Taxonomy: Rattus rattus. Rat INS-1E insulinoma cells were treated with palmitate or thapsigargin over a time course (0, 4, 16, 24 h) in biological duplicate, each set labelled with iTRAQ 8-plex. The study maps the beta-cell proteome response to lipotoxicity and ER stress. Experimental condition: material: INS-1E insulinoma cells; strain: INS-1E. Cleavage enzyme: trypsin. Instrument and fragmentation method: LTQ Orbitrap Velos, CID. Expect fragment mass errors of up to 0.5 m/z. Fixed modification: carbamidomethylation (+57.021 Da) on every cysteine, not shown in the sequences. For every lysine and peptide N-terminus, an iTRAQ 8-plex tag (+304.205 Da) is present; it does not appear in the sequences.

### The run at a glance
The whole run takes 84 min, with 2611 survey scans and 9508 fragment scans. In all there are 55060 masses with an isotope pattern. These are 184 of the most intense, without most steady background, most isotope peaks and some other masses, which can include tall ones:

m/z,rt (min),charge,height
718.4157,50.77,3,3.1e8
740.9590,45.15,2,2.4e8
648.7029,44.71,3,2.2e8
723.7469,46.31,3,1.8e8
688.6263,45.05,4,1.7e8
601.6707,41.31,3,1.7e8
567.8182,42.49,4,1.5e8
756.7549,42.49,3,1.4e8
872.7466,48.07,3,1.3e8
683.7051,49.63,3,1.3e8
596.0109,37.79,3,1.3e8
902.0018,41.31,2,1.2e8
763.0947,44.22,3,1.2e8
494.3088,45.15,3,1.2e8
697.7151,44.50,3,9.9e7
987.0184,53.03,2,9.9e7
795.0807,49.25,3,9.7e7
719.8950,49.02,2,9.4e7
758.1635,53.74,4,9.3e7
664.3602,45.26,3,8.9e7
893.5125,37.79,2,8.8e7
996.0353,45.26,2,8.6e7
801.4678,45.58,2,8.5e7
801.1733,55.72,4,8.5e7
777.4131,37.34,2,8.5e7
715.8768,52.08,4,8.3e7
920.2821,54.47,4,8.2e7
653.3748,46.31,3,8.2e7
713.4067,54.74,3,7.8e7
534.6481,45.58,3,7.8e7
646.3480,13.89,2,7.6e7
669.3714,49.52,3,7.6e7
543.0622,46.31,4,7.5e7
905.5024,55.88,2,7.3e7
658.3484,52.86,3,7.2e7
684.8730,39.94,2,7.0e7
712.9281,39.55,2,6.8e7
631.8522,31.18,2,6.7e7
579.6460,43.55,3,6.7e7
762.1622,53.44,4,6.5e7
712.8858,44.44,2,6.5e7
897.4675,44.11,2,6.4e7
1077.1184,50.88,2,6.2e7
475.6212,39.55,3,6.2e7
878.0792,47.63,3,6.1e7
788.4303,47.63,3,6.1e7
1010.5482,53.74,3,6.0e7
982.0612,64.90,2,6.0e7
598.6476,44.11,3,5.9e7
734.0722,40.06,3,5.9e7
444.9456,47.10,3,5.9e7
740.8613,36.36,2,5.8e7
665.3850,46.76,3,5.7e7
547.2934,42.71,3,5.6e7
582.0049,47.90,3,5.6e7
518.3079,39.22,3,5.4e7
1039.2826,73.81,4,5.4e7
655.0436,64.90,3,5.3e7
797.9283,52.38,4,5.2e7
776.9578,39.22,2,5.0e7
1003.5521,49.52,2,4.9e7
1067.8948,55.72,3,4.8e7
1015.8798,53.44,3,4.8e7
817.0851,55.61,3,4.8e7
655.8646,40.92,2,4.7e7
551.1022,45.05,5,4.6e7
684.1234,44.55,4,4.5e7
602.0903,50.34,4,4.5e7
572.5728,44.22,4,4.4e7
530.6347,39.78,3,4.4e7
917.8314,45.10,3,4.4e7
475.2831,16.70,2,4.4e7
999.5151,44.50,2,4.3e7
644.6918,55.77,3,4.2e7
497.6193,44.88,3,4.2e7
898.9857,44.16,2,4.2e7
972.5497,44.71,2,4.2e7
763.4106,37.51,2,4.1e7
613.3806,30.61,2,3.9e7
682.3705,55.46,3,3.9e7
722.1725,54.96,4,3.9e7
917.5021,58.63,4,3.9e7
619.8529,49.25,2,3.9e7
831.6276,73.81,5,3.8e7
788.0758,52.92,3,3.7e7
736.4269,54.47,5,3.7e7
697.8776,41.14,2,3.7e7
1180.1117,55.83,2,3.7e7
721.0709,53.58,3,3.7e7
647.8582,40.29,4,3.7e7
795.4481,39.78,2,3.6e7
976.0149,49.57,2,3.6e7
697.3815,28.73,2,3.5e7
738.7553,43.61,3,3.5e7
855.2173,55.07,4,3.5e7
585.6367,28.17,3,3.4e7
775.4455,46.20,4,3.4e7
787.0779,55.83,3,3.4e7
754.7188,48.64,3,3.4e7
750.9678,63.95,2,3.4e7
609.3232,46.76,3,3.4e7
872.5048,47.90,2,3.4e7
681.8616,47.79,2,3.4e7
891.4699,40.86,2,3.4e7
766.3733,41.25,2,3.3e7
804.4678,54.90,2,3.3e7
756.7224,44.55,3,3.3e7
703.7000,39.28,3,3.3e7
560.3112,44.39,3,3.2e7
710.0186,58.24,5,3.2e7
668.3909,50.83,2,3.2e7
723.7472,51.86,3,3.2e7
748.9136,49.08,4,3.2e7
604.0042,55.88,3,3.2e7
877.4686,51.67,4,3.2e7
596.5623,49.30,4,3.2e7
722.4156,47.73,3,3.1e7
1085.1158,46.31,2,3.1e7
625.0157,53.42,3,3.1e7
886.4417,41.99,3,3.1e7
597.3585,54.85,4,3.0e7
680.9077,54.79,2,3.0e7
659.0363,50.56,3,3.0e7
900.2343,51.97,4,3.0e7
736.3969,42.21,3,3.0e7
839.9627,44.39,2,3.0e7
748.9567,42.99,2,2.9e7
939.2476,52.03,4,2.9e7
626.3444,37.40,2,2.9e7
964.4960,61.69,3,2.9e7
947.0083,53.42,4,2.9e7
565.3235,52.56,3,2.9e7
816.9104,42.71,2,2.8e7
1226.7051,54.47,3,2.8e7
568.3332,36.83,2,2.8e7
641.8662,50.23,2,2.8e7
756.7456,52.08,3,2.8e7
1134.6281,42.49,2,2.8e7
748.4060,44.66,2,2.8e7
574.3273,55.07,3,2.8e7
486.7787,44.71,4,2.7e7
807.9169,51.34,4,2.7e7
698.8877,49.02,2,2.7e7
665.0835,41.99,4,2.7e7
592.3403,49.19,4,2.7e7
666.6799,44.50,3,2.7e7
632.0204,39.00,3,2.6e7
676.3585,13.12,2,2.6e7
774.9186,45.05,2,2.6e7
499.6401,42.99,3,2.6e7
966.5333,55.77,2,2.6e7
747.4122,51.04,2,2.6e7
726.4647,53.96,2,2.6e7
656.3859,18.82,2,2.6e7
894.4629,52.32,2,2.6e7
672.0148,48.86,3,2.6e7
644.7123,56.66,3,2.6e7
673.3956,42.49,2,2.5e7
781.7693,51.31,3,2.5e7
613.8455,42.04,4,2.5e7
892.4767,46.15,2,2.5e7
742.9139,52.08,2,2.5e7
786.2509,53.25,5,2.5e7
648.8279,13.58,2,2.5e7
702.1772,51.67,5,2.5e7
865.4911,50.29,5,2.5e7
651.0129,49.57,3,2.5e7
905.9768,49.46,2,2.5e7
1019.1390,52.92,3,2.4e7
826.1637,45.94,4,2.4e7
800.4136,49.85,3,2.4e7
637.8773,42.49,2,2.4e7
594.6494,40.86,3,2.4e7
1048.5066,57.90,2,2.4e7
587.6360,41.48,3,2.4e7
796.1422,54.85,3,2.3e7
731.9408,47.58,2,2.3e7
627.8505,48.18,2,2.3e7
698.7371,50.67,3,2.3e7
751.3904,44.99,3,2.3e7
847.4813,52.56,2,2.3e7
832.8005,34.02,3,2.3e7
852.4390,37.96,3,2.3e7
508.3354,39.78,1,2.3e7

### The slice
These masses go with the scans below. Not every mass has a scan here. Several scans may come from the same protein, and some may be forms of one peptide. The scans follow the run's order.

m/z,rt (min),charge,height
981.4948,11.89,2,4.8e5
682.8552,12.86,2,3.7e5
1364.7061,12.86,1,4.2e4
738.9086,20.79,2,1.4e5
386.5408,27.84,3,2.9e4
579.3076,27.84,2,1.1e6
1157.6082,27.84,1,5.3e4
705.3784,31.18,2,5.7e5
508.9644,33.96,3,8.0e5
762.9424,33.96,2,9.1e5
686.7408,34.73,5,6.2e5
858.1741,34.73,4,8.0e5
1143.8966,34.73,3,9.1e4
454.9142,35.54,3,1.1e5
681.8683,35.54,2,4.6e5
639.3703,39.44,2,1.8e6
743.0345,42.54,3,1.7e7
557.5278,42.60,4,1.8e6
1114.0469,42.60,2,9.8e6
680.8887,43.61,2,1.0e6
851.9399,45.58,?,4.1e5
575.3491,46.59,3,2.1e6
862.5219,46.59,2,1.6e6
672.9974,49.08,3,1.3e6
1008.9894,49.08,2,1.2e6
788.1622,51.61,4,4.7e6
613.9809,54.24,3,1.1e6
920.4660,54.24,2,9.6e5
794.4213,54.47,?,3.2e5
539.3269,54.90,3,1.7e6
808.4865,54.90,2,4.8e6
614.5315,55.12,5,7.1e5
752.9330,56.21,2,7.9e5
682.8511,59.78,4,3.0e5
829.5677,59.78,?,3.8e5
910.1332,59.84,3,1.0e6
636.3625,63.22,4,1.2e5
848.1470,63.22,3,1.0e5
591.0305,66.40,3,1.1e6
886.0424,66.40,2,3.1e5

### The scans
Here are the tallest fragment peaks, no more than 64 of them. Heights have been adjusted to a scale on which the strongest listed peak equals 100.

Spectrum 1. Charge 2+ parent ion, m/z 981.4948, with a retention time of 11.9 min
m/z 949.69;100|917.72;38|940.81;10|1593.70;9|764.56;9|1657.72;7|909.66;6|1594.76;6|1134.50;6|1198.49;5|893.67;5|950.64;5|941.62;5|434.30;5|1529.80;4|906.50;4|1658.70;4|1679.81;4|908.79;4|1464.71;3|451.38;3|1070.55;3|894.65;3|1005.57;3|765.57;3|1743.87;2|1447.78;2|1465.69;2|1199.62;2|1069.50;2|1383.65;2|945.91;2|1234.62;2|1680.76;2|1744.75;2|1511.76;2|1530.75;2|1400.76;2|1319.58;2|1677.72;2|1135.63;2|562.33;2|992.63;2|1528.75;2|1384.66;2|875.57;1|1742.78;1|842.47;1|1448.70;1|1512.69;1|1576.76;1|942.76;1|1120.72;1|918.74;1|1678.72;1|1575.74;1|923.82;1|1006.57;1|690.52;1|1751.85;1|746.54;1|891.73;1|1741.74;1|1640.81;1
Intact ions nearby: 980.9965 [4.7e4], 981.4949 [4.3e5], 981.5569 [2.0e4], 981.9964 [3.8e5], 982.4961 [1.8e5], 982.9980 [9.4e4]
Fragment matches:
- 451.38: y(1) +K
- 764.56: y(4) +GQQ
- 893.67: y(5) +E
- 1069.50: b(6)
- 1198.49: b(7) +E
- 1383.65: b(9) +GQ
- 765.57: y(4) M+1
- 894.65: y(5) M+1
- 1199.62: b(7) M+1
- 1384.66: b(9) M+1
Likeliest peptide: EM[+15.9949]M[+15.9949]NQVEGQQK [90%]
Source protein: Oxysterol-binding protein (Osbpl10, F1LWM8, Rattus norvegicus)

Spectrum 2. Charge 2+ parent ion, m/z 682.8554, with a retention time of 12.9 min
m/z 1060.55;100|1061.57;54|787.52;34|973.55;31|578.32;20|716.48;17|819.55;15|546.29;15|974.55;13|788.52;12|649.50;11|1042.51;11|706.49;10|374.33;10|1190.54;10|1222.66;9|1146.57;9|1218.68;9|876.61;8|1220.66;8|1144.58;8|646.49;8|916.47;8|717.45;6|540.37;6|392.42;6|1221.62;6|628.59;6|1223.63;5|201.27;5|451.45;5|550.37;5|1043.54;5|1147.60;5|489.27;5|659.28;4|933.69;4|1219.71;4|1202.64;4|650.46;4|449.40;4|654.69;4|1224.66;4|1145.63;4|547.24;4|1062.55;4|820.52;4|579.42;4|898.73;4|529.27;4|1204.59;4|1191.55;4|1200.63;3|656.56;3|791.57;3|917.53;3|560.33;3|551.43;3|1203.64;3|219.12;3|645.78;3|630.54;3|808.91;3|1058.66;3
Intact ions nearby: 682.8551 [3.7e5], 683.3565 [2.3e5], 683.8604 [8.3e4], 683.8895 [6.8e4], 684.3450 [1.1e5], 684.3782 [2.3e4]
Fragment matches:
- 489.27: y(4)
- 546.29: y(5) +G
- 659.28: y(6) +L
- 716.48: y(7) +G
- 787.52: y(8) +A
- 916.47: y(9) +E
- 973.55: y(10) +G
- 392.42: b(1) +S
- 449.40: b(2) +G
- 578.32: b(3) +E
- 649.50: b(4) +A
- 706.49: b(5) +G
- 819.55: b(6) +L
- 876.61: b(7) +G
- 933.69: b(8) +G
- 1190.54: b(10) +QE
- 529.27: y(5)-NH3
- 560.33: b(3)-H2O
- 550.37: a(3)
- 791.57: a(6)
- 547.24: y(5) M+1
- 579.42: b(3) M+1
- 650.46: b(4) M+1
- 717.45: y(7) M+1
- 788.52: y(8) M+1
- 820.52: b(6) M+1
- 917.53: y(9) M+1
- 974.55: y(10) M+1
- 1191.55: b(10) M+1
Likeliest peptide: SGEAGLGGQER [99%]
Source protein: Zinc finger protein 219 (Zfp219, A6KEF7, Rattus norvegicus)

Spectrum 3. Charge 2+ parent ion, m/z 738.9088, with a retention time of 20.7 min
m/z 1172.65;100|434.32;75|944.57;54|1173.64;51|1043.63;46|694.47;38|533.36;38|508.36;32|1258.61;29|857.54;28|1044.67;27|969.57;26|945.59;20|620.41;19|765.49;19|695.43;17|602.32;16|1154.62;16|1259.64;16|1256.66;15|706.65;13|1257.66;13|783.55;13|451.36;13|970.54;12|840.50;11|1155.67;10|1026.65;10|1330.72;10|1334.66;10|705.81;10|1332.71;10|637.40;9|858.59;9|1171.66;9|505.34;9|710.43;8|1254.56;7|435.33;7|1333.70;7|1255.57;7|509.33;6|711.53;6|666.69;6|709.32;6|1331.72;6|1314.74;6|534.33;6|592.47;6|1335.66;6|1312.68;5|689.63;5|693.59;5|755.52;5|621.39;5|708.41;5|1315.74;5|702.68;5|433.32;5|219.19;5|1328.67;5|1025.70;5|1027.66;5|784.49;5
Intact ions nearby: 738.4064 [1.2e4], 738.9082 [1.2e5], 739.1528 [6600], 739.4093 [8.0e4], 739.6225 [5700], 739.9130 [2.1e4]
Fragment matches:
- 451.36: y(1) +K
- 508.36: y(2) +G
- 637.40: y(3) +E
- 694.47: y(4) +G
- 857.54: y(5) +Y
- 944.57: y(6) +S
- 1043.63: y(7) +V
- 434.32: b(1) +E
- 533.36: b(2) +V
- 620.41: b(3) +S
- 783.55: b(4) +Y
- 840.50: b(5) +G
- 969.57: b(6) +E
- 1026.65: b(7) +G
- 433.32: y(1)-H2O
- 1025.70: y(7)-H2O
- 602.32: b(3)-H2O
- 765.49: b(4)-H2O
- 505.34: a(2)
- 592.47: a(3)
- 755.52: a(4)
- 435.33: b(1) M+1
- 509.33: y(2) M+1
- 534.33: b(2) M+1
- 621.39: b(3) M+1
- 695.43: y(4) M+1
- 784.49: b(4) M+1
- 858.59: y(5) M+1
- 945.59: y(6) M+1
- 970.54: b(6) M+1
- 1027.66: b(7) M+1
- 1044.67: y(7) M+1
Likeliest peptide: EVSYGEGK [99%]
Source protein: Ras-related protein Rap-2b (Rap2b, P61227, Rattus norvegicus)

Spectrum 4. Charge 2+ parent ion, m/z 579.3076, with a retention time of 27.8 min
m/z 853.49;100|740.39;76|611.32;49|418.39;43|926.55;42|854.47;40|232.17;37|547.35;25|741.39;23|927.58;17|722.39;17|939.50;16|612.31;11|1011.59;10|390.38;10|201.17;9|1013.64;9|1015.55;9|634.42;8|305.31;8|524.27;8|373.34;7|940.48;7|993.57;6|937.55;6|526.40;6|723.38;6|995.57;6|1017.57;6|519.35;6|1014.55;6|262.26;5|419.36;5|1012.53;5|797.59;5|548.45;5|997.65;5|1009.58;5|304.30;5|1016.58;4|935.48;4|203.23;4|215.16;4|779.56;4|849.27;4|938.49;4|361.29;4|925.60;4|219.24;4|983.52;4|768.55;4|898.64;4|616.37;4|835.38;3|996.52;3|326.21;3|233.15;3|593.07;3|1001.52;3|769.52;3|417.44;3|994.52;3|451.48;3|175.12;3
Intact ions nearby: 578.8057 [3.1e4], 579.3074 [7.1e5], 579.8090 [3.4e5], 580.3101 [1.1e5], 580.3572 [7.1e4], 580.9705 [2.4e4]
Fragment matches:
- 175.12: y(1) +R
- 232.17: y(2) +G
- 361.29: y(3) +E
- 524.27: y(4) +Y
- 611.32: y(5) +S
- 740.39: y(6) +E
- 418.39: b(1) +I
- 547.35: b(2) +E
- 634.42: b(3) +S
- 797.59: b(4) +Y
- 926.55: b(5) +E
- 983.52: b(6) +G
- 215.16: y(2)-NH3
- 722.39: y(6)-H2O
- 616.37: b(3)-H2O
- 779.56: b(4)-H2O
- 390.38: a(1)
- 519.35: a(2)
- 419.36: b(1) M+1
- 548.45: b(2) M+1
- 612.31: y(5) M+1
- 741.39: y(6) M+1
- 927.58: b(5) M+1
Likeliest peptide: IESYEGR [99%]
Source protein: STARD3 N-terminal like (Stard3nl, Q5U205, Rattus norvegicus)

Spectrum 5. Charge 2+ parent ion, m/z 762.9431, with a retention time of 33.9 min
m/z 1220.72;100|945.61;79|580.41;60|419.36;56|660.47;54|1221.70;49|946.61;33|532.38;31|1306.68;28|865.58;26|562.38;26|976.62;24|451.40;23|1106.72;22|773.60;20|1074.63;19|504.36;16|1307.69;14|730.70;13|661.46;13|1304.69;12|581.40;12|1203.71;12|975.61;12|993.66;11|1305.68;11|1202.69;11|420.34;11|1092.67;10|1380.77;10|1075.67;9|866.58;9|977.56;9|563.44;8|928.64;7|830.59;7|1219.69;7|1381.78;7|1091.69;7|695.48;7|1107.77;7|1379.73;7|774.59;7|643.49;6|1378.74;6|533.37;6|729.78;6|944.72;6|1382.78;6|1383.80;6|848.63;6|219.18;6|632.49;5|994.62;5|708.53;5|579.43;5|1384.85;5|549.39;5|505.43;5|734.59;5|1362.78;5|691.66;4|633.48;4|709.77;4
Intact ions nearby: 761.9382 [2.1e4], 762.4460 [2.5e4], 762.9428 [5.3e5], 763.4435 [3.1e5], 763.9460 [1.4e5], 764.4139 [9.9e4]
Fragment matches:
- 451.40: y(1) +K
- 580.41: y(2) +E
- 695.48: y(3) +D
- 865.58: y(5) +LG
- 993.66: y(6) +Q
- 1106.72: y(7) +I
- 419.36: b(1) +N
- 532.38: b(2) +I
- 660.47: b(3) +Q
- 773.60: b(4) +L
- 830.59: b(5) +G
- 945.61: b(6) +D
- 1074.63: b(7) +E
- 562.38: y(2)-H2O
- 734.59: y(4)-H2O
- 848.63: y(5)-NH3
- 975.61: y(6)-H2O
- 976.62: y(6)-NH3
- 643.49: b(3)-NH3
- 928.64: b(6)-NH3
- 504.36: a(2)
- 632.49: a(3)
- 420.34: b(1) M+1
- 533.37: b(2) M+1
- 581.40: y(2) M+1
- 661.46: b(3) M+1
- 774.59: b(4) M+1
- 866.58: y(5) M+1
- 946.61: b(6) M+1
- 977.56: y(6)-NH3 M+1
- 994.62: y(6) M+1
- 1075.67: b(7) M+1
- 1107.77: y(7) M+1
Likeliest peptide: NIQLGDEK [99%]
Source protein: Myotubularin related protein 10 (Mtmr10, G3V810, Rattus norvegicus)

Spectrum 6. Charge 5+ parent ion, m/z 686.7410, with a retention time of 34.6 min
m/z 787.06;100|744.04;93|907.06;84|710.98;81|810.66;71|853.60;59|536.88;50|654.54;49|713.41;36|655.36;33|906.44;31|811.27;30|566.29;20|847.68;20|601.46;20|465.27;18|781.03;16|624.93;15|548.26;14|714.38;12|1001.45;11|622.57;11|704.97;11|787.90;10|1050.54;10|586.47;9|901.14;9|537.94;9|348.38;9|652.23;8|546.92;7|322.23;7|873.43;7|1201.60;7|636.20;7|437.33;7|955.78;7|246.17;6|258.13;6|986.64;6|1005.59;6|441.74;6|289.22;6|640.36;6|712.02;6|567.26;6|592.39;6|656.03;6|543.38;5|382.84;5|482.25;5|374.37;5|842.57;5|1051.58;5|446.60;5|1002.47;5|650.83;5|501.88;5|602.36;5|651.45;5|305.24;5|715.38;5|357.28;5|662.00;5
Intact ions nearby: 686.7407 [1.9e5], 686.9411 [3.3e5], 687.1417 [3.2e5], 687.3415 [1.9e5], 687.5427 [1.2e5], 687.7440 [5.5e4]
Fragment matches:
- 246.17: y(2) +AR
- 586.47: y(10)+++
- 624.93: y(11)+++ +D
- 710.98: y(13)+++ +EE
- 744.04: y(14)+++ +V
- 787.06: y(15)+++ +E
- 810.66: y(16)+++ +A
- 853.60: y(17)+++ +Q
- 906.44: y(18)+++ +C
- 465.27: b(1) +C
- 566.29: b(2) +T
- 713.41: b(3) +F
- 873.43: b(4) +C
- 1001.45: b(5) +Q
- 536.88: b(6)++ +A
- 1201.60: b(7) +E
- 601.46: b(7)++
- 548.26: b(2)-H2O
- 567.26: b(2) M+1
- 714.38: b(3) M+1
- 1002.47: b(5) M+1
Likeliest peptide: CTFCQAEVEEDESAM[+15.9949]PKKDAR [98%]
Source protein: General transcription factor IIE subunit 1 (Gtf2e1, A6IR94, Rattus norvegicus)

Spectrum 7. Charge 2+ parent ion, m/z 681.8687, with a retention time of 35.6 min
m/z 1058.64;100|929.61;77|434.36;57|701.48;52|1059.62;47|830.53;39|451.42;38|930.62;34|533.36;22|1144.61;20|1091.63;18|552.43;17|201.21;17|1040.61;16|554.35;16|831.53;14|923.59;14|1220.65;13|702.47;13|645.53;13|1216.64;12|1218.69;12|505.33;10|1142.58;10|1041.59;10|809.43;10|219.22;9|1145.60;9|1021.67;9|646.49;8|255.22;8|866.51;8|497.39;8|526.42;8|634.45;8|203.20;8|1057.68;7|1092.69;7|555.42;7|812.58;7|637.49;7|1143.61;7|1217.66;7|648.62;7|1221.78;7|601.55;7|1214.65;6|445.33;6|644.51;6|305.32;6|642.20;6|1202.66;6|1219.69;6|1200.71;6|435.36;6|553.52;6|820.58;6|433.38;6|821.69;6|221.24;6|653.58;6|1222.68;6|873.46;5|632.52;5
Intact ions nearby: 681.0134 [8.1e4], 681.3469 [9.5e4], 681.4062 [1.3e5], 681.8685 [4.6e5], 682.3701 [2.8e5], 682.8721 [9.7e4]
Fragment matches:
- 497.39: y(5)
- 554.35: y(6) +G
- 701.48: y(7) +F
- 830.53: y(8) +E
- 929.61: y(9) +V
- 434.36: b(1) +E
- 533.36: b(2) +V
- 809.43: b(4) +EF
- 866.51: b(5) +G
- 923.59: b(6) +G
- 1091.63: b(8) +PA
- 255.22: y(2)-NH3
- 812.58: y(8)-H2O
- 644.51: b(3)-H2O
- 505.33: a(2)
- 634.45: a(3)
- 435.36: b(1) M+1
- 555.42: y(6) M+1
- 702.47: y(7) M+1
- 831.53: y(8) M+1
- 930.62: y(9) M+1
- 1092.69: b(8) M+1
Likeliest peptide: EVEFGGPAPR [99%]
Source protein: YLP motif-containing protein 1 (Ylpm1, P0CB49, Rattus norvegicus)

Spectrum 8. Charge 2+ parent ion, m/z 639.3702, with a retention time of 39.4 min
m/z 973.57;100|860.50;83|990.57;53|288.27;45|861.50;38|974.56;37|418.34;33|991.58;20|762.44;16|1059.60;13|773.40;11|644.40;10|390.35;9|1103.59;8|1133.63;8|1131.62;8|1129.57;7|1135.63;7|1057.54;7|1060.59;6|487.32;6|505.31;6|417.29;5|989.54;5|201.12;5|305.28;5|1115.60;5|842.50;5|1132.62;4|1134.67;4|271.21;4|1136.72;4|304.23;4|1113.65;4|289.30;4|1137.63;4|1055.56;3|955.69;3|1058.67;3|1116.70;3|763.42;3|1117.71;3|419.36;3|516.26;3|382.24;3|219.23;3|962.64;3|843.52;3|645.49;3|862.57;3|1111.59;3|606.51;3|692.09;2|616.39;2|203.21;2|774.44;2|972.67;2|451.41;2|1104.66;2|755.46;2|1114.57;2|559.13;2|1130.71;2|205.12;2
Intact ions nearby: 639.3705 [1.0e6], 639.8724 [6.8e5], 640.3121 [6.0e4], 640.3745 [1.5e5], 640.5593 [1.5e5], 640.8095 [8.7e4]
Fragment matches:
- 288.27: y(2) +LR
- 417.29: y(3) +E
- 516.26: y(4) +V
- 644.40: y(5) +Q
- 773.40: y(6) +E
- 860.50: y(7) +S
- 418.34: b(1) +L
- 505.31: b(2) +S
- 762.44: b(4) +EQ
- 990.57: b(6) +VE
- 1103.59: b(7) +L
- 271.21: y(2)-NH3
- 755.46: y(6)-H2O
- 842.50: y(7)-H2O
- 487.32: b(2)-H2O
- 616.39: b(3)-H2O
- 973.57: b(6)-NH3
- 390.35: a(1)
- 419.36: b(1) M+1
- 645.49: y(5) M+1
- 763.42: b(4) M+1
- 774.44: y(6) M+1
- 974.56: b(6)-NH3 M+1
- 991.58: b(6) M+1
- 1104.66: b(7) M+1
Likeliest peptide: LSEQVELR [98%]
Source protein: Patatin-like phospholipase domain-containing protein 2 (Pnpla2, P0C548, Rattus norvegicus)

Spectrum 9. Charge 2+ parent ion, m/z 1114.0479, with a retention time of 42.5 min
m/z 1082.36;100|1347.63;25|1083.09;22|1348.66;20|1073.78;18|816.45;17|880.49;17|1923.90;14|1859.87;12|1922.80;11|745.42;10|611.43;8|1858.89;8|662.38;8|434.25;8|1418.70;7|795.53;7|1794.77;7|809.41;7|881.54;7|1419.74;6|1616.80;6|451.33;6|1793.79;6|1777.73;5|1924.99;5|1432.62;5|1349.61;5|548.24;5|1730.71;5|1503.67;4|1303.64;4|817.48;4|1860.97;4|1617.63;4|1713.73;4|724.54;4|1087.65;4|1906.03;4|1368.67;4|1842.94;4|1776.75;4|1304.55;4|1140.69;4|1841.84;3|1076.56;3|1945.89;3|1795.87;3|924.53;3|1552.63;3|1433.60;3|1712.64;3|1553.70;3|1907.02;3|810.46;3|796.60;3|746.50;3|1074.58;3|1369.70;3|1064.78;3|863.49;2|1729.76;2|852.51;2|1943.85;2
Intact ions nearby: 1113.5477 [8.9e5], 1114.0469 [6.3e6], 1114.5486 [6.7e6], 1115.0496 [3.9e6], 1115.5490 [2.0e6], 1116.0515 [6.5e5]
Fragment matches:
- 451.33: y(1) +K
- 611.43: y(2) +C
- 724.54: y(3) +L
- 795.53: y(4) +A
- 924.53: y(5) +E
- 1087.65: y(6) +Y
- 1347.63: y(8) +PY
- 1418.70: y(9) +A
- 1793.79: y(12) +NNM[+15.9949]
- 434.25: b(1) +E
- 548.24: b(2) +N
- 662.38: b(3) +N
- 809.41: b(4) +M[+15.9949]
- 880.49: b(5) +A
- 1140.69: b(7) +PY
- 1303.64: b(8) +Y
- 1432.62: b(9) +E
- 1503.67: b(10) +A
- 1616.80: b(11) +L
- 1776.75: b(12) +C
- 863.49: b(5)-NH3
- 852.51: a(5)
- 796.60: y(4) M+1
- 810.46: b(4) M+1
- 881.54: b(5) M+1
- 1304.55: b(8) M+1
- 1348.66: y(8) M+1
- 1419.74: y(9) M+1
- 1433.60: b(9) M+1
- 1617.63: b(11) M+1
- 1794.77: y(12) M+1
Likeliest peptide: ENNM[+15.9949]APYYEALCK [99%]
Source protein: 26S proteasome non-ATPase regulatory subunit 6 (Psmd6, Q6PCT9, Rattus norvegicus)

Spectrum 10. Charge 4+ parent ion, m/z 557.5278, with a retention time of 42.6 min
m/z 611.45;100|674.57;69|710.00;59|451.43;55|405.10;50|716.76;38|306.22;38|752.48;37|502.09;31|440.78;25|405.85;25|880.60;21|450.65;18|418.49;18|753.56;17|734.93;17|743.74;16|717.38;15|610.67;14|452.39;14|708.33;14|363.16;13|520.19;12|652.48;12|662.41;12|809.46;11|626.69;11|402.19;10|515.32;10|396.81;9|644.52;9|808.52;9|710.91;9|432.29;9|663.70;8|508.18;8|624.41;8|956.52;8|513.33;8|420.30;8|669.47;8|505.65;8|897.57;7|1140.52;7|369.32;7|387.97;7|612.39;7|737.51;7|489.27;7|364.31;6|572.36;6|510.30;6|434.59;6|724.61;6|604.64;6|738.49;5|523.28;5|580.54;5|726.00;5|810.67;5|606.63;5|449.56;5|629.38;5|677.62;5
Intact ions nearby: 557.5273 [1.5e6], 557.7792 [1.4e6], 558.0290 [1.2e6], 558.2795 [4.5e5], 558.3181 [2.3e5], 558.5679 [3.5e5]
Same neutral mass as scan 9, at another charge and at about the same time. Recurring here: that scan's b(3), b(4), b(5), b(7), y(1), y(2) and y(3).
Fragment matches:
- 451.43: y(1) +K
- 611.45: y(2) +C
- 306.22: y(2)++
- 724.61: y(3) +L
- 674.57: y(8)++
- 710.00: y(9)++ +A
- 897.57: y(12)++ +NNM[+15.9949]
- 662.41: b(3) +ENN
- 809.46: b(4) +M[+15.9949]
- 880.60: b(5) +A
- 489.27: b(6)++ +P
- 1140.52: b(7) +Y
- 652.48: b(8)++ +Y
- 716.76: b(9)++ +E
- 752.48: b(10)++ +A
- 452.39: y(1) M+1
- 612.39: y(2) M+1
Likeliest peptide: ENNM[+15.9949]APYYEALCK [99%]
Source protein: 26S proteasome non-ATPase regulatory subunit 6 (Psmd6, Q6PCT9, Rattus norvegicus)

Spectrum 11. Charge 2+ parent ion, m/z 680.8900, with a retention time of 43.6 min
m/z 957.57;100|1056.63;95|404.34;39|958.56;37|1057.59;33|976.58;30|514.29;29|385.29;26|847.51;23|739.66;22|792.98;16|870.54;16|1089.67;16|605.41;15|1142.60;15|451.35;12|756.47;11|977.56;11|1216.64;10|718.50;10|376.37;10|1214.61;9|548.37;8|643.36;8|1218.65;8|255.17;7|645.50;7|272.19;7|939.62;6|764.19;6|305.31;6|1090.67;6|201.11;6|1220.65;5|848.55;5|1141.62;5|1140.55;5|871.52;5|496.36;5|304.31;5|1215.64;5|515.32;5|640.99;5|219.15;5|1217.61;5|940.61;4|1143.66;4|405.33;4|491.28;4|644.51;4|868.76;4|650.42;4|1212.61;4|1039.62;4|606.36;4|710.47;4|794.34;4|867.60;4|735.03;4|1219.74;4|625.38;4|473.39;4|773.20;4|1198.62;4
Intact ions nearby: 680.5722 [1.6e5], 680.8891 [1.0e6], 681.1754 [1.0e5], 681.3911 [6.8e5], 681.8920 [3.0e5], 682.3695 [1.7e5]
Fragment matches:
- 272.19: y(2) +PR
- 385.29: y(3) +L
- 514.29: y(4) +E
- 643.36: y(5) +E
- 756.47: y(6) +L
- 870.54: y(7) +N
- 957.57: y(8) +S
- 404.34: b(1) +V
- 491.28: b(2) +S
- 605.41: b(3) +N
- 718.50: b(4) +L
- 847.51: b(5) +E
- 976.58: b(6) +E
- 1089.67: b(7) +L
- 255.17: y(2)-NH3
- 496.36: y(4)-H2O
- 625.38: y(5)-H2O
- 939.62: y(8)-H2O
- 473.39: b(2)-H2O
- 376.37: a(1)
- 405.33: b(1) M+1
- 515.32: y(4) M+1
- 606.36: b(3) M+1
- 644.51: y(5) M+1
- 848.55: b(5) M+1
- 871.52: y(7) M+1
- 958.56: y(8) M+1
- 977.56: b(6) M+1
- 1090.67: b(7) M+1
Likeliest peptide: VSNLEELPR [99%]
Source protein: Ferroptosis suppressor protein 1 (Aifm2, D4AA14, Rattus norvegicus)

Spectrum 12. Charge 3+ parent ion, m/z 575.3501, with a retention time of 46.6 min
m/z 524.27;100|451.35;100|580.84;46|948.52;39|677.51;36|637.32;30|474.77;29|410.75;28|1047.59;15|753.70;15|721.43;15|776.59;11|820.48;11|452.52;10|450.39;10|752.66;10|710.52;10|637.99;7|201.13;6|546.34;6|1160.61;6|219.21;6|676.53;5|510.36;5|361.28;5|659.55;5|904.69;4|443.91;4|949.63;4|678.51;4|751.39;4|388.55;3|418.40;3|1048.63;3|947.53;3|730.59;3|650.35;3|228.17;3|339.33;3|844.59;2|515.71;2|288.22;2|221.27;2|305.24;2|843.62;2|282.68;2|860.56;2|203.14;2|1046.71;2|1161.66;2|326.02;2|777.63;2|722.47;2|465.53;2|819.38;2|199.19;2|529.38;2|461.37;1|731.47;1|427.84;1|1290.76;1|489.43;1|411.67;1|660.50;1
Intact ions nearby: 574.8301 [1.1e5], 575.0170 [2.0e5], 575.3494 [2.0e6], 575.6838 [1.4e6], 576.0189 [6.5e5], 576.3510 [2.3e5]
Fragment matches:
- 451.35: y(1) +K
- 282.68: y(2)++ +I
- 677.51: y(3) +L
- 339.33: y(3)++
- 776.59: y(4) +V
- 904.69: y(5) +Q
- 650.35: b(3) +SEE
- 721.43: b(4) +A
- 820.48: b(5) +V
- 410.75: b(5)++
- 948.52: b(6) +Q
- 474.77: b(6)++
- 1047.59: b(7) +V
- 524.27: b(7)++
- 1160.61: b(8) +L
- 580.84: b(8)++
- 637.32: b(9)++ +I
- 546.34: y(2)-H2O
- 659.55: y(3)-H2O
- 452.52: y(1) M+1
- 660.50: y(3)-H2O M+1
- 678.51: y(3) M+1
- 722.47: b(4) M+1
- 777.63: y(4) M+1
- 949.63: b(6) M+1
- 1048.63: b(7) M+1
- 1161.66: b(8) M+1
Likeliest peptide: SEEAVQVLIK [99%]
Source protein: Ankyrin repeat domain 44 (Ankrd44, A0ABK0LPV5, Rattus norvegicus)

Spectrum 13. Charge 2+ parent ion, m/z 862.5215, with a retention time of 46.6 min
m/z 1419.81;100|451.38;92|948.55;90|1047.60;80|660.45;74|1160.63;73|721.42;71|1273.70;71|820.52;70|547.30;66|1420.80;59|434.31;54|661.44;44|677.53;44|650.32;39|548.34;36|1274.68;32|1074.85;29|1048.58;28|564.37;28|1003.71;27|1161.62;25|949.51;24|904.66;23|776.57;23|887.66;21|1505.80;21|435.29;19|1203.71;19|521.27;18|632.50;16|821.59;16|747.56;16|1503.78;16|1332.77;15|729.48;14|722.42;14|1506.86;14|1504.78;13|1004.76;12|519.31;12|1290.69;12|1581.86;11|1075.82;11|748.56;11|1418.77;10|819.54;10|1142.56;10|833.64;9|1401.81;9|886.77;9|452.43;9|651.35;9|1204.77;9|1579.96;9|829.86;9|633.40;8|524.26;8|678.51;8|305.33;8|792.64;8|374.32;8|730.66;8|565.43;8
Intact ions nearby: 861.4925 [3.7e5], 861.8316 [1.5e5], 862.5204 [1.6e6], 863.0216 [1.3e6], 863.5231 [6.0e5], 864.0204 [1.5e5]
The same neutral mass as scan 12, at another charge and at about the same time. Shared peaks include scan 12's b(5), b(6), b(7), b(8), y(1), y(3), y(4) and y(5).
Fragment matches:
- 451.38: y(1) +K
- 564.37: y(2) +I
- 677.53: y(3) +L
- 776.57: y(4) +V
- 904.66: y(5) +Q
- 1003.71: y(6) +V
- 1074.85: y(7) +A
- 1203.71: y(8) +E
- 1332.77: y(9) +E
- 521.27: b(2) +SE
- 650.32: b(3) +E
- 721.42: b(4) +A
- 820.52: b(5) +V
- 948.55: b(6) +Q
- 1047.60: b(7) +V
- 1160.63: b(8) +L
- 1273.70: b(9) +I
- 434.31: y(1)-NH3
- 660.45: y(3)-NH3
- 887.66: y(5)-NH3
- 632.50: b(3)-H2O
- 435.29: y(1)-NH3 M+1
- 452.43: y(1) M+1
- 565.43: y(2) M+1
- 633.40: b(3)-H2O M+1
- 651.35: b(3) M+1
- 678.51: y(3) M+1
- 722.42: b(4) M+1
- 821.59: b(5) M+1
- 949.51: b(6) M+1
- 1004.76: y(6) M+1
- 1048.58: b(7) M+1
- 1075.82: y(7) M+1
- 1161.62: b(8) M+1
- 1204.77: y(8) M+1
- 1274.68: b(9) M+1
Likeliest peptide: SEEAVQVLIK [99%]
Source protein: Ankyrin repeat domain 44 (Ankrd44, A0ABK0LPV5, Rattus norvegicus)

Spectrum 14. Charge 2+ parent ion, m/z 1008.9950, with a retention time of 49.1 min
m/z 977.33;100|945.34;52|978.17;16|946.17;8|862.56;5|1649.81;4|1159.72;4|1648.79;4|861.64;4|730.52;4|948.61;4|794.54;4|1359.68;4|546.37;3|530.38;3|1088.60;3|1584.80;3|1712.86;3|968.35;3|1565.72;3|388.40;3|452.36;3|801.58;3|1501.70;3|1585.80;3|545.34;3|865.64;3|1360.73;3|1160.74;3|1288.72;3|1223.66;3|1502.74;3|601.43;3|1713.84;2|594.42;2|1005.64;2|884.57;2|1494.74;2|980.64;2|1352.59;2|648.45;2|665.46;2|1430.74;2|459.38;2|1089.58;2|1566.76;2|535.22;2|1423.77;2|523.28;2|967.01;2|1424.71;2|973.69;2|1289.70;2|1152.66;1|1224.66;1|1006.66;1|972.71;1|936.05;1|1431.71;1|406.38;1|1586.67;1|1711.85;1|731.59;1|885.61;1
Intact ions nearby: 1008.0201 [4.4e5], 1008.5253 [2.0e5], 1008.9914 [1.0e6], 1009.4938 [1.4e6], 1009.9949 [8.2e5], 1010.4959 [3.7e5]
Fragment matches:
- 1005.64: y(8)
- 1223.66: y(10) +AM[+15.9949]
- 1565.72: y(14)
- 452.36: b(1) +M[+15.9949]
- 594.42: b(3) +AA
- 794.54: b(5) +AE
- 865.64: b(6) +A
- 388.40: y(3)-H2O
- 1006.66: y(8) M+1
- 1224.66: y(10) M+1
- 1566.76: y(14) M+1
Likeliest peptide: M[+15.9949]AAAEAM[+15.9949]PFLLECAR [90%]
Source protein: Ran-binding protein 6 (Ranbp6, D4A634, Rattus norvegicus)

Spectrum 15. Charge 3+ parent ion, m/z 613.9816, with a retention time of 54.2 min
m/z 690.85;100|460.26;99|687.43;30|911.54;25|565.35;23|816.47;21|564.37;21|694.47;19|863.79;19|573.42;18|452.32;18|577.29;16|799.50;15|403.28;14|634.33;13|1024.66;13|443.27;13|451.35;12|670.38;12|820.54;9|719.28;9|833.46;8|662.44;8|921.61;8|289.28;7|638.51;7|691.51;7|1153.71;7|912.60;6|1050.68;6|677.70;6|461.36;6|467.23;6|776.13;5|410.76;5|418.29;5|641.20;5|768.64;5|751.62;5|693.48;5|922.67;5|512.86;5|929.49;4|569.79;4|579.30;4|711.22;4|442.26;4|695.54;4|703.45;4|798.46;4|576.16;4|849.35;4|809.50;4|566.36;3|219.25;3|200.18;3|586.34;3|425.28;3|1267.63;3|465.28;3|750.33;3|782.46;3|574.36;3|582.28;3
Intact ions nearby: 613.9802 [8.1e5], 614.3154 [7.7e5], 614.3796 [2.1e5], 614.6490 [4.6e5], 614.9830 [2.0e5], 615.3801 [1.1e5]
Fragment matches:
- 289.28: y(2) +NR
- 403.28: y(3) +N
- 460.26: y(4) +G
- 573.42: y(5) +L
- 687.43: y(6) +N
- 816.47: y(7) +E
- 929.49: y(8) +L
- 465.28: y(8)++
- 638.51: y(11)++ +EGC
- 452.32: b(1) +F
- 694.47: b(3) +IE
- 751.62: b(4) +G
- 911.54: b(5) +C
- 1024.66: b(6) +L
- 512.86: b(6)++
- 1153.71: b(7) +E
- 577.29: b(7)++
- 1267.63: b(8) +N
- 634.33: b(8)++
- 690.85: b(9)++ +L
- 719.28: b(10)++ +G
- 833.46: b(12)++ +NN
- 442.26: y(4)-H2O
- 443.27: y(4)-NH3
- 670.38: y(6)-NH3
- 798.46: y(7)-H2O
- 799.50: y(7)-NH3
- 461.36: y(4) M+1
- 574.36: y(5) M+1
- 695.54: b(3) M+1
- 912.60: b(5) M+1
Likeliest peptide: FIEGCLENLGNNR [99%]
Source protein: Ubiquitin carboxyl-terminal hydrolase 34 (Usp34, A0A8I5ZVK3, Rattus norvegicus)

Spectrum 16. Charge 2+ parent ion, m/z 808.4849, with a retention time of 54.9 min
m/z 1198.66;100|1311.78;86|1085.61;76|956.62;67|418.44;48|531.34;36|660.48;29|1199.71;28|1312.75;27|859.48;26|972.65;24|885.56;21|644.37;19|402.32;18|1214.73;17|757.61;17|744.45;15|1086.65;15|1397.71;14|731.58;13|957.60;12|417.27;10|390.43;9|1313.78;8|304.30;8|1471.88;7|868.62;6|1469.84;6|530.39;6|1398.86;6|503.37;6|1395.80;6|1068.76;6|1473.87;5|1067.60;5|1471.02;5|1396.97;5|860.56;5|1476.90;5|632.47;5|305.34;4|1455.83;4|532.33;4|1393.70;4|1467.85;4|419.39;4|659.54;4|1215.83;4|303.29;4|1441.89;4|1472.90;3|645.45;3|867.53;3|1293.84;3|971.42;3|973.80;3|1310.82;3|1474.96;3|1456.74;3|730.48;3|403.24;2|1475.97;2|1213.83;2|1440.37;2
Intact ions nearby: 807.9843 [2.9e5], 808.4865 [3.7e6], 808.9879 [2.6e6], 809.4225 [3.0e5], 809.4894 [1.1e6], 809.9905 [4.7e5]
Fragment matches:
- 303.29: y(2) +QR
- 402.32: y(3) +V
- 531.34: y(4) +E
- 644.37: y(5) +L
- 757.61: y(6) +I
- 885.56: y(7) +Q
- 956.62: y(8) +A
- 1085.61: y(9) +E
- 1198.66: y(10) +L
- 418.44: b(1) +L
- 660.48: b(3) +LE
- 731.58: b(4) +A
- 859.48: b(5) +Q
- 972.65: b(6) +I
- 1214.73: b(8) +LE
- 1441.89: b(10) +VQ
- 867.53: y(7)-H2O
- 868.62: y(7)-NH3
- 1067.60: y(9)-H2O
- 1068.76: b(7)-NH3
- 390.43: a(1)
- 503.37: a(2)
- 632.47: a(3)
- 403.24: y(3) M+1
- 419.39: b(1) M+1
- 532.33: y(4) M+1
- 645.45: y(5) M+1
- 860.56: b(5) M+1
- 957.60: y(8) M+1
- 973.80: b(6) M+1
- 1086.65: y(9) M+1
- 1199.71: y(10) M+1
- 1215.83: b(8) M+1
Likeliest peptide: LLEAQILEVQR [99%]
Source protein: GRIP and coiled-coil domain-containing protein 2 (Gcc2, D3ZZL9, Rattus norvegicus)

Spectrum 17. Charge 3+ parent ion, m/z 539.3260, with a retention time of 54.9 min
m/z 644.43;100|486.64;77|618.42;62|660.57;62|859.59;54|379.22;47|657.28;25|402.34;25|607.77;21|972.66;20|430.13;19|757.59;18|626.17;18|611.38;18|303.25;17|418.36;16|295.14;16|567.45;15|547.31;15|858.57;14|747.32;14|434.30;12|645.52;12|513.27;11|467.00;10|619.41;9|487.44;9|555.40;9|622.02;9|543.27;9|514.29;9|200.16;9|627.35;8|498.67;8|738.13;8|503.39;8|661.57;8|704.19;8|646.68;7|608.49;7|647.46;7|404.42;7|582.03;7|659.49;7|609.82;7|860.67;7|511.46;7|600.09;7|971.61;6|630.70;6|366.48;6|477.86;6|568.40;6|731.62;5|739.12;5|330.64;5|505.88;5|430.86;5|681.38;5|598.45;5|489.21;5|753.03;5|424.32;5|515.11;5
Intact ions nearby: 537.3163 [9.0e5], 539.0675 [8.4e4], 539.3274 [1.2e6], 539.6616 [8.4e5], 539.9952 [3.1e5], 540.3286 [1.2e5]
The same neutral mass as scan 16, at another charge and at about the same time. Recurring here: scan 16's b(3), b(4), b(5), b(6), y(2), y(3), y(5) and y(6).
Fragment matches:
- 303.25: y(2) +QR
- 402.34: y(3) +V
- 644.43: y(5) +LE
- 757.59: y(6) +I
- 379.22: y(6)++
- 600.09: y(10)++
- 418.36: b(1) +L
- 660.57: b(3) +LE
- 731.62: b(4) +A
- 859.59: b(5) +Q
- 972.66: b(6) +I
- 486.64: b(6)++
- 434.30: y(7)-H2O++
- 477.86: b(6)-H2O++
- 503.39: a(2)
- 543.27: y(9)++ or b(7)++
- 645.52: y(5) M+1
- 661.57: b(3) M+1
- 860.67: b(5) M+1
Likeliest peptide: LLEAQILEVQR [99%]
Source protein: GRIP and coiled-coil domain-containing protein 2 (Gcc2, D3ZZL9, Rattus norvegicus)

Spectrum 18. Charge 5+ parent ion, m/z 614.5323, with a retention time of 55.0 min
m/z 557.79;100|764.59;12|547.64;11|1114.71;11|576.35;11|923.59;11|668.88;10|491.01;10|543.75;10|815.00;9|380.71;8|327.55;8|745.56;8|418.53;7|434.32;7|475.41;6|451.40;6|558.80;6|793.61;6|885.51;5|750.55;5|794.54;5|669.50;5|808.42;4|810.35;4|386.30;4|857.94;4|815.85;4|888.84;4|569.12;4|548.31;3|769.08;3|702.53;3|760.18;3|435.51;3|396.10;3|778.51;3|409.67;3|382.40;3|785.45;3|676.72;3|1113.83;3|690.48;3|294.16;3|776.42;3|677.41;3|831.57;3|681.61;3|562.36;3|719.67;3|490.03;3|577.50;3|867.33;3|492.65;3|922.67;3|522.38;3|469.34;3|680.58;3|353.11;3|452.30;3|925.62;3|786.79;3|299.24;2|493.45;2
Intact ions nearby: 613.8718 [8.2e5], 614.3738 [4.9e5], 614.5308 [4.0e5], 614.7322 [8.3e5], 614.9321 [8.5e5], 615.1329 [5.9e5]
Fragment matches:
- 451.40: y(1) +K
- 810.35: y(4) +EDD
- 925.62: y(5) +D
- 547.64: b(2) +EL
- 576.35: y(9)-H2O+++
Likeliest peptide: ELEKSEKEEEDEDDK [15%]; EQKNLNSFFAVMFGLSNSAISR [10%]

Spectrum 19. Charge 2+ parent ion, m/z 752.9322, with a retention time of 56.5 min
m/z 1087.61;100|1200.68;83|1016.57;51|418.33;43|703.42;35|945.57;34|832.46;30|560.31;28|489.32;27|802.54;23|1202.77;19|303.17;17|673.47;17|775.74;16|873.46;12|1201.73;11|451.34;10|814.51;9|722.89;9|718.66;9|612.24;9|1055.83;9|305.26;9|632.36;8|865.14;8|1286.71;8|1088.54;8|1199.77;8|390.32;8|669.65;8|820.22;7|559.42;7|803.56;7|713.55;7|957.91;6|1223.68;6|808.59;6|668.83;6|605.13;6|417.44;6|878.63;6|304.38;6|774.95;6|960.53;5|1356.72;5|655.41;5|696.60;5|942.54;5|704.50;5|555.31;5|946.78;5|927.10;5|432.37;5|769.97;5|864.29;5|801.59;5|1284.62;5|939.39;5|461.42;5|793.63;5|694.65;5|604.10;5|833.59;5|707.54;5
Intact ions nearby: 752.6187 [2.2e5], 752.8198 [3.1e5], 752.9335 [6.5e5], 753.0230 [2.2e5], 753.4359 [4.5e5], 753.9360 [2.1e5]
Fragment matches:
- 303.17: y(2) +QR
- 432.37: y(3) +E
- 632.36: y(5) +SI
- 703.42: y(6) +A
- 832.46: y(7) +E
- 945.57: y(8) +L
- 1016.57: y(9) +A
- 1087.61: y(10) +A
- 418.33: b(1) +L
- 489.32: b(2) +A
- 560.31: b(3) +A
- 673.47: b(4) +L
- 802.54: b(5) +E
- 873.46: b(6) +A
- 960.53: b(7) +S
- 1202.77: b(9) +IE
- 814.51: y(7)-H2O
- 655.41: b(4)-H2O
- 942.54: b(7)-H2O
- 390.32: a(1)
- 461.42: a(2)
- 704.50: y(6) M+1
- 803.56: b(5) M+1
- 833.59: y(7) M+1
- 1088.54: y(10) M+1
Likeliest peptide: LAALEASIEQR [99%]
Source protein: Serine/threonine-protein kinase SMG1 (Smg1, A0A8I6GK52, Rattus norvegicus)

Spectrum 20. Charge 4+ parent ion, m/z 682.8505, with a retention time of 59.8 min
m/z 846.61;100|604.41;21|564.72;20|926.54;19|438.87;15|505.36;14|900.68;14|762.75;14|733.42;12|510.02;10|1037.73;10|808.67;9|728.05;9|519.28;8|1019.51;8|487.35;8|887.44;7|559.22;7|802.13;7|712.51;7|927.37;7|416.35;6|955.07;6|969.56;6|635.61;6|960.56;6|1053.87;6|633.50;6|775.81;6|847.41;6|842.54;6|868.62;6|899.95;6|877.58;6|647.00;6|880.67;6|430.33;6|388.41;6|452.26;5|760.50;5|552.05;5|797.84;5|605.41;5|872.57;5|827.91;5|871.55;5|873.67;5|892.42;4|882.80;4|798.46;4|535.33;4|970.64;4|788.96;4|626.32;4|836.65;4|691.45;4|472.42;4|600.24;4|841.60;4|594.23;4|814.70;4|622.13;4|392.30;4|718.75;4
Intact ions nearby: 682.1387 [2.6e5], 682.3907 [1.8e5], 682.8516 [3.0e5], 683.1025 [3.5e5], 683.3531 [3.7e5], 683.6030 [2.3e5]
Fragment matches:
- 626.32: y(5)
- 762.75: y(13)++
- 846.61: y(15)++ +PA
- 564.72: y(15)+++
- 926.54: y(16)++ +C
- 955.07: y(17)++ +G
- 392.30: b(1) +S
- 505.36: b(2) +L
- 604.41: b(3) +V
- 733.42: b(4) +E
- 877.58: b(6) +SG
- 1037.73: b(7) +C
- 519.28: b(7)++
- 487.35: b(2)-H2O
- 1019.51: b(7)-H2O
- 605.41: b(3) M+1
Likeliest peptide: SLVESGCPASIVNELIENAHER [99%]
Source protein: E3 ubiquitin-protein ligase NRDP1 (Rnf41, G3V930, Rattus norvegicus)

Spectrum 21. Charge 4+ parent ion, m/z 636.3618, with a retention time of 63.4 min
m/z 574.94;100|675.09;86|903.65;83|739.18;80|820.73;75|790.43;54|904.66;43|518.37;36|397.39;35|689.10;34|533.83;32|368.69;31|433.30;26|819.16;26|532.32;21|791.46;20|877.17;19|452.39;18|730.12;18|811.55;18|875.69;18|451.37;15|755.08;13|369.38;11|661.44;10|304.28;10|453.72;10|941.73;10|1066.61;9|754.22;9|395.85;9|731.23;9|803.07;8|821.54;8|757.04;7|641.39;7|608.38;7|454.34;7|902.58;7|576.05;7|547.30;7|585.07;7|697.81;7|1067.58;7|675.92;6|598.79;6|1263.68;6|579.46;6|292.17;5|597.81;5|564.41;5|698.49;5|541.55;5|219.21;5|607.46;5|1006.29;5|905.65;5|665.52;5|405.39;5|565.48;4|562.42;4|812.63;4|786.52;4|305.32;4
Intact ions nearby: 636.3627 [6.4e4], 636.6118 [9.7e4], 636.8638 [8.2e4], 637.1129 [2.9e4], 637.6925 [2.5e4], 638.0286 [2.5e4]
Fragment matches:
- 607.46: y(2) +KR
- 304.28: y(2)++
- 368.69: y(3)++ +E
- 397.39: y(4)++ +G
- 453.72: y(5)++ +L
- 518.37: y(6)++ +E
- 574.94: y(7)++ +L
- 675.09: y(9)++ +SL
- 739.18: y(10)++ +Q
- 820.73: y(11)++ +Y
- 877.17: y(12)++ +L
- 941.73: y(13)++ +E
- 1006.29: y(14)++ +E
- 433.30: b(1) +Q
- 532.32: b(2) +V
- 661.44: b(3) +E
- 790.43: b(4) +E
- 395.85: b(4)++
- 903.65: b(5) +L
- 452.39: b(5)++
- 1066.61: b(6) +Y
- 533.83: b(6)++
- 641.39: b(8)++ +QS
- 697.81: b(9)++ +L
- 754.22: b(10)++ +L
- 819.16: b(11)++ +E
- 875.69: b(12)++ +L
- 730.12: y(10)-H2O++
- 811.55: y(11)-H2O++
- 1263.68: b(8)-H2O
- 689.10: b(9)-H2O++
- 405.39: a(1)
- 791.46: b(4) M+1
- 904.66: b(5) M+1
- 1067.58: b(6) M+1
Likeliest peptide: QVEELYQSLLELGEKR [99%]
Source protein: Spectrin alpha chain, non-erythrocytic 1 (Sptan1, P16086, Rattus norvegicus)

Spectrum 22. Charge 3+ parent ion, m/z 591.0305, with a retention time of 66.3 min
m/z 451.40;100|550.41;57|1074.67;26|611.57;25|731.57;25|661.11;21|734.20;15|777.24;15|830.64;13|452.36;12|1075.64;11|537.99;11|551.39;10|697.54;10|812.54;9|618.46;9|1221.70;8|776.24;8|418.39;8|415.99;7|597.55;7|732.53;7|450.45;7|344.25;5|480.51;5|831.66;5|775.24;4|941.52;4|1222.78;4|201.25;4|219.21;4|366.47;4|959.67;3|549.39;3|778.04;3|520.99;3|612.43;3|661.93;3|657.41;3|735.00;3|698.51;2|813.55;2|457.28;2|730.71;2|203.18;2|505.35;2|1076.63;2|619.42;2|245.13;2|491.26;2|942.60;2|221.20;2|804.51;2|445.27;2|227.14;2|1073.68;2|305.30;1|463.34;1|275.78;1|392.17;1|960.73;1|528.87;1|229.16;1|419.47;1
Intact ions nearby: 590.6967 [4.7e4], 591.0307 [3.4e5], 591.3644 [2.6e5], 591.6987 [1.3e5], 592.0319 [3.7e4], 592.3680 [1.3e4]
Fragment matches:
- 451.40: y(1) +K
- 550.41: y(2) +V
- 697.54: y(3) +F
- 812.54: y(4) +D
- 941.52: y(5) +E
- 520.99: y(6)++ +V
- 418.39: b(1) +L
- 505.35: b(2) +S
- 618.46: b(3) +L
- 731.57: b(4) +I
- 830.64: b(5) +V
- 415.99: b(5)++
- 959.67: b(6) +E
- 480.51: b(6)++
- 1074.67: b(7) +D
- 537.99: b(7)++
- 1221.70: b(8) +F
- 611.57: b(8)++
- 661.11: b(9)++ +V
- 419.47: b(1) M+1
- 452.36: y(1) M+1
- 551.39: y(2) M+1
- 619.42: b(3) M+1
- 698.51: y(3) M+1
- 732.53: b(4) M+1
- 813.55: y(4) M+1
- 831.66: b(5) M+1
- 942.60: y(5) M+1
- 960.73: b(6) M+1
- 1075.64: b(7) M+1
- 1222.78: b(8) M+1
Likeliest peptide: LSLIVEDFVK [99%]
Source protein: Glutamine amidotransferase-like class 1 domain-containing protein 1 (Gatd1, M0R4Z8, Rattus norvegicus)

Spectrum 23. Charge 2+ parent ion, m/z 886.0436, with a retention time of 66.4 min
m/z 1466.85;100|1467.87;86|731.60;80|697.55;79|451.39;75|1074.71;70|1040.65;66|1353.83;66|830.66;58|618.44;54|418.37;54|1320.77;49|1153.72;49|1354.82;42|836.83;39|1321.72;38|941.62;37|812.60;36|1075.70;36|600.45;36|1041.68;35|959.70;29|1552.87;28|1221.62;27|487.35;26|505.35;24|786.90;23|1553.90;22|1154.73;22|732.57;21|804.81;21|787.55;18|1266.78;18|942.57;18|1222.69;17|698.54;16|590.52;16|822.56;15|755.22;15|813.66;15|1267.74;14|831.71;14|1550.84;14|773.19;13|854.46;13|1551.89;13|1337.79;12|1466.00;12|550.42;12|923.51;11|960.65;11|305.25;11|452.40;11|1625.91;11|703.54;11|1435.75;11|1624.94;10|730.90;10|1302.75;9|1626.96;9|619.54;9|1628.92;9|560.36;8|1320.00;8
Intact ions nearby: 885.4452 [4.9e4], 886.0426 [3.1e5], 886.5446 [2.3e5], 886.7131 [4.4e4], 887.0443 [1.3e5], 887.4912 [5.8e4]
Same neutral mass as scan 22, in a different charge state and at about the same time. Recurring here: that scan's b(6), b(7), b(8), y(1), y(2), y(3), y(4) and y(5).
Fragment matches:
- 451.39: y(1) +K
- 550.42: y(2) +V
- 697.55: y(3) +F
- 812.60: y(4) +D
- 941.62: y(5) +E
- 1040.65: y(6) +V
- 1153.72: y(7) +I
- 1266.78: y(8) +L
- 1353.83: y(9) +S
- 418.37: b(1) +L
- 505.35: b(2) +S
- 618.44: b(3) +L
- 731.60: b(4) +I
- 830.66: b(5) +V
- 959.70: b(6) +E
- 1074.71: b(7) +D
- 1221.62: b(8) +F
- 1320.77: b(9) +V
- 923.51: y(5)-H2O
- 487.35: b(2)-H2O
- 600.45: b(3)-H2O
- 1302.75: b(9)-H2O
- 590.52: a(3)
- 703.54: a(4)
- 452.40: y(1) M+1
- 619.54: b(3) M+1
- 698.54: y(3) M+1
- 732.57: b(4) M+1
- 813.66: y(4) M+1
- 831.71: b(5) M+1
- 942.57: y(5) M+1
- 960.65: b(6) M+1
- 1041.68: y(6) M+1
- 1075.70: b(7) M+1
- 1154.73: y(7) M+1
- 1222.69: b(8) M+1
- 1267.74: y(8) M+1
- 1321.72: b(9) M+1
- 1354.82: y(9) M+1
Likeliest peptide: LSLIVEDFVK [99%]
Source protein: Glutamine amidotransferase-like class 1 domain-containing protein 1 (Gatd1, M0R4Z8, Rattus norvegicus)

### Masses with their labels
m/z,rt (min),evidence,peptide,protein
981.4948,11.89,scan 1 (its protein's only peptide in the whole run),EM[+15.9949]M[+15.9949]NQVEGQQK,Osbpl10 (rests on one peptide)
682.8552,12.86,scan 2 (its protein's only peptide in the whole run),SGEAGLGGQER,Zfp219 (rests on one peptide)
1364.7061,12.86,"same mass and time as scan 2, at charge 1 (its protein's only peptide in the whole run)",SGEAGLGGQER,Zfp219 (rests on one peptide)
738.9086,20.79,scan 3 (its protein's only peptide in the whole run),EVSYGEGK,Rap2b (rests on one peptide)
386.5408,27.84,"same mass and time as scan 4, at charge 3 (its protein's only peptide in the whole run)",IESYEGR,Stard3nl (rests on one peptide)
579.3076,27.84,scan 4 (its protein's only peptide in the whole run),IESYEGR,Stard3nl (rests on one peptide)
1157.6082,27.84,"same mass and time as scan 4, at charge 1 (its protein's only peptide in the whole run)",IESYEGR,Stard3nl (rests on one peptide)
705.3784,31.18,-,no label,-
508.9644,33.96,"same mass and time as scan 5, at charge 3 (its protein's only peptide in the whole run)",NIQLGDEK,Mtmr10 (rests on one peptide)
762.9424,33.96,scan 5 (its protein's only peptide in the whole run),NIQLGDEK,Mtmr10 (rests on one peptide)
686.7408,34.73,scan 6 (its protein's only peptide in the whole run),CTFCQAEVEEDESAM[+15.9949]PKKDAR,Gtf2e1 (rests on one peptide)
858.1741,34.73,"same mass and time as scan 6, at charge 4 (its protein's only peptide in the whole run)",CTFCQAEVEEDESAM[+15.9949]PKKDAR,Gtf2e1 (rests on one peptide)
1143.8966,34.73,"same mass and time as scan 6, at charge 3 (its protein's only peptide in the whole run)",CTFCQAEVEEDESAM[+15.9949]PKKDAR,Gtf2e1 (rests on one peptide)
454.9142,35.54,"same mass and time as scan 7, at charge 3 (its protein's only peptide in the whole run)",EVEFGGPAPR,Ylpm1 (rests on one peptide)
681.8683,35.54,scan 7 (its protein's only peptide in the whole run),EVEFGGPAPR,Ylpm1 (rests on one peptide)
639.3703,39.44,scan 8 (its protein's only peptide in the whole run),LSEQVELR,Pnpla2 (rests on one peptide)
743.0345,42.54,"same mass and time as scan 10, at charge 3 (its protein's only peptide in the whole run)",ENNM[+15.9949]APYYEALCK,Psmd6 (rests on one peptide)
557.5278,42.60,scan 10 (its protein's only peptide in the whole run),ENNM[+15.9949]APYYEALCK,Psmd6 (rests on one peptide)
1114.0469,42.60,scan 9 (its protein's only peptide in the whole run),ENNM[+15.9949]APYYEALCK,Psmd6 (rests on one peptide)
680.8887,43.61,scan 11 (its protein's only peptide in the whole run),VSNLEELPR,Aifm2 (rests on one peptide)
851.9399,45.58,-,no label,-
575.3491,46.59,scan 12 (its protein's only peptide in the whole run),SEEAVQVLIK,Ankrd44 (rests on one peptide)
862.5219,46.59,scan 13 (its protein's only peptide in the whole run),SEEAVQVLIK,Ankrd44 (rests on one peptide)
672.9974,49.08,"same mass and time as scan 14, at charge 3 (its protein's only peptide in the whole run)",M[+15.9949]AAAEAM[+15.9949]PFLLECAR,Ranbp6 (rests on one peptide)
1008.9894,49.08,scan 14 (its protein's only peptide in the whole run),M[+15.9949]AAAEAM[+15.9949]PFLLECAR,Ranbp6 (rests on one peptide)
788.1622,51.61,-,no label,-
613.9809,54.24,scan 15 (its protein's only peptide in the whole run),FIEGCLENLGNNR,Usp34 (rests on one peptide)
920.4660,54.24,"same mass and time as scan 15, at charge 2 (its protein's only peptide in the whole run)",FIEGCLENLGNNR,Usp34 (rests on one peptide)
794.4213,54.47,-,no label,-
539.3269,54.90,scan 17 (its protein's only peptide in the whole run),LLEAQILEVQR,Gcc2 (rests on one peptide)
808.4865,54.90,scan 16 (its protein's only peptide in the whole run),LLEAQILEVQR,Gcc2 (rests on one peptide)
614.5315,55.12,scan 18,ELEKSEKEEEDEDDK (only a guess),-
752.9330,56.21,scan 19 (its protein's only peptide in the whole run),LAALEASIEQR,Smg1 (rests on one peptide)
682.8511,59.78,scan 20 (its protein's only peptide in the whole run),SLVESGCPASIVNELIENAHER,Rnf41 (rests on one peptide)
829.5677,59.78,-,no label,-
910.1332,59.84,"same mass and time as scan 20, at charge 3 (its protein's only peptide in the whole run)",SLVESGCPASIVNELIENAHER,Rnf41 (rests on one peptide)
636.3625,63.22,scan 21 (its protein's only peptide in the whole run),QVEELYQSLLELGEKR,Sptan1 (rests on one peptide)
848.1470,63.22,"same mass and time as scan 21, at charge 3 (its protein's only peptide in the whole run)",QVEELYQSLLELGEKR,Sptan1 (rests on one peptide)
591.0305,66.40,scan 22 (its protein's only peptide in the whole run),LSLIVEDFVK,Gatd1 (rests on one peptide)
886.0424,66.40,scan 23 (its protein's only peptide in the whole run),LSLIVEDFVK,Gatd1 (rests on one peptide)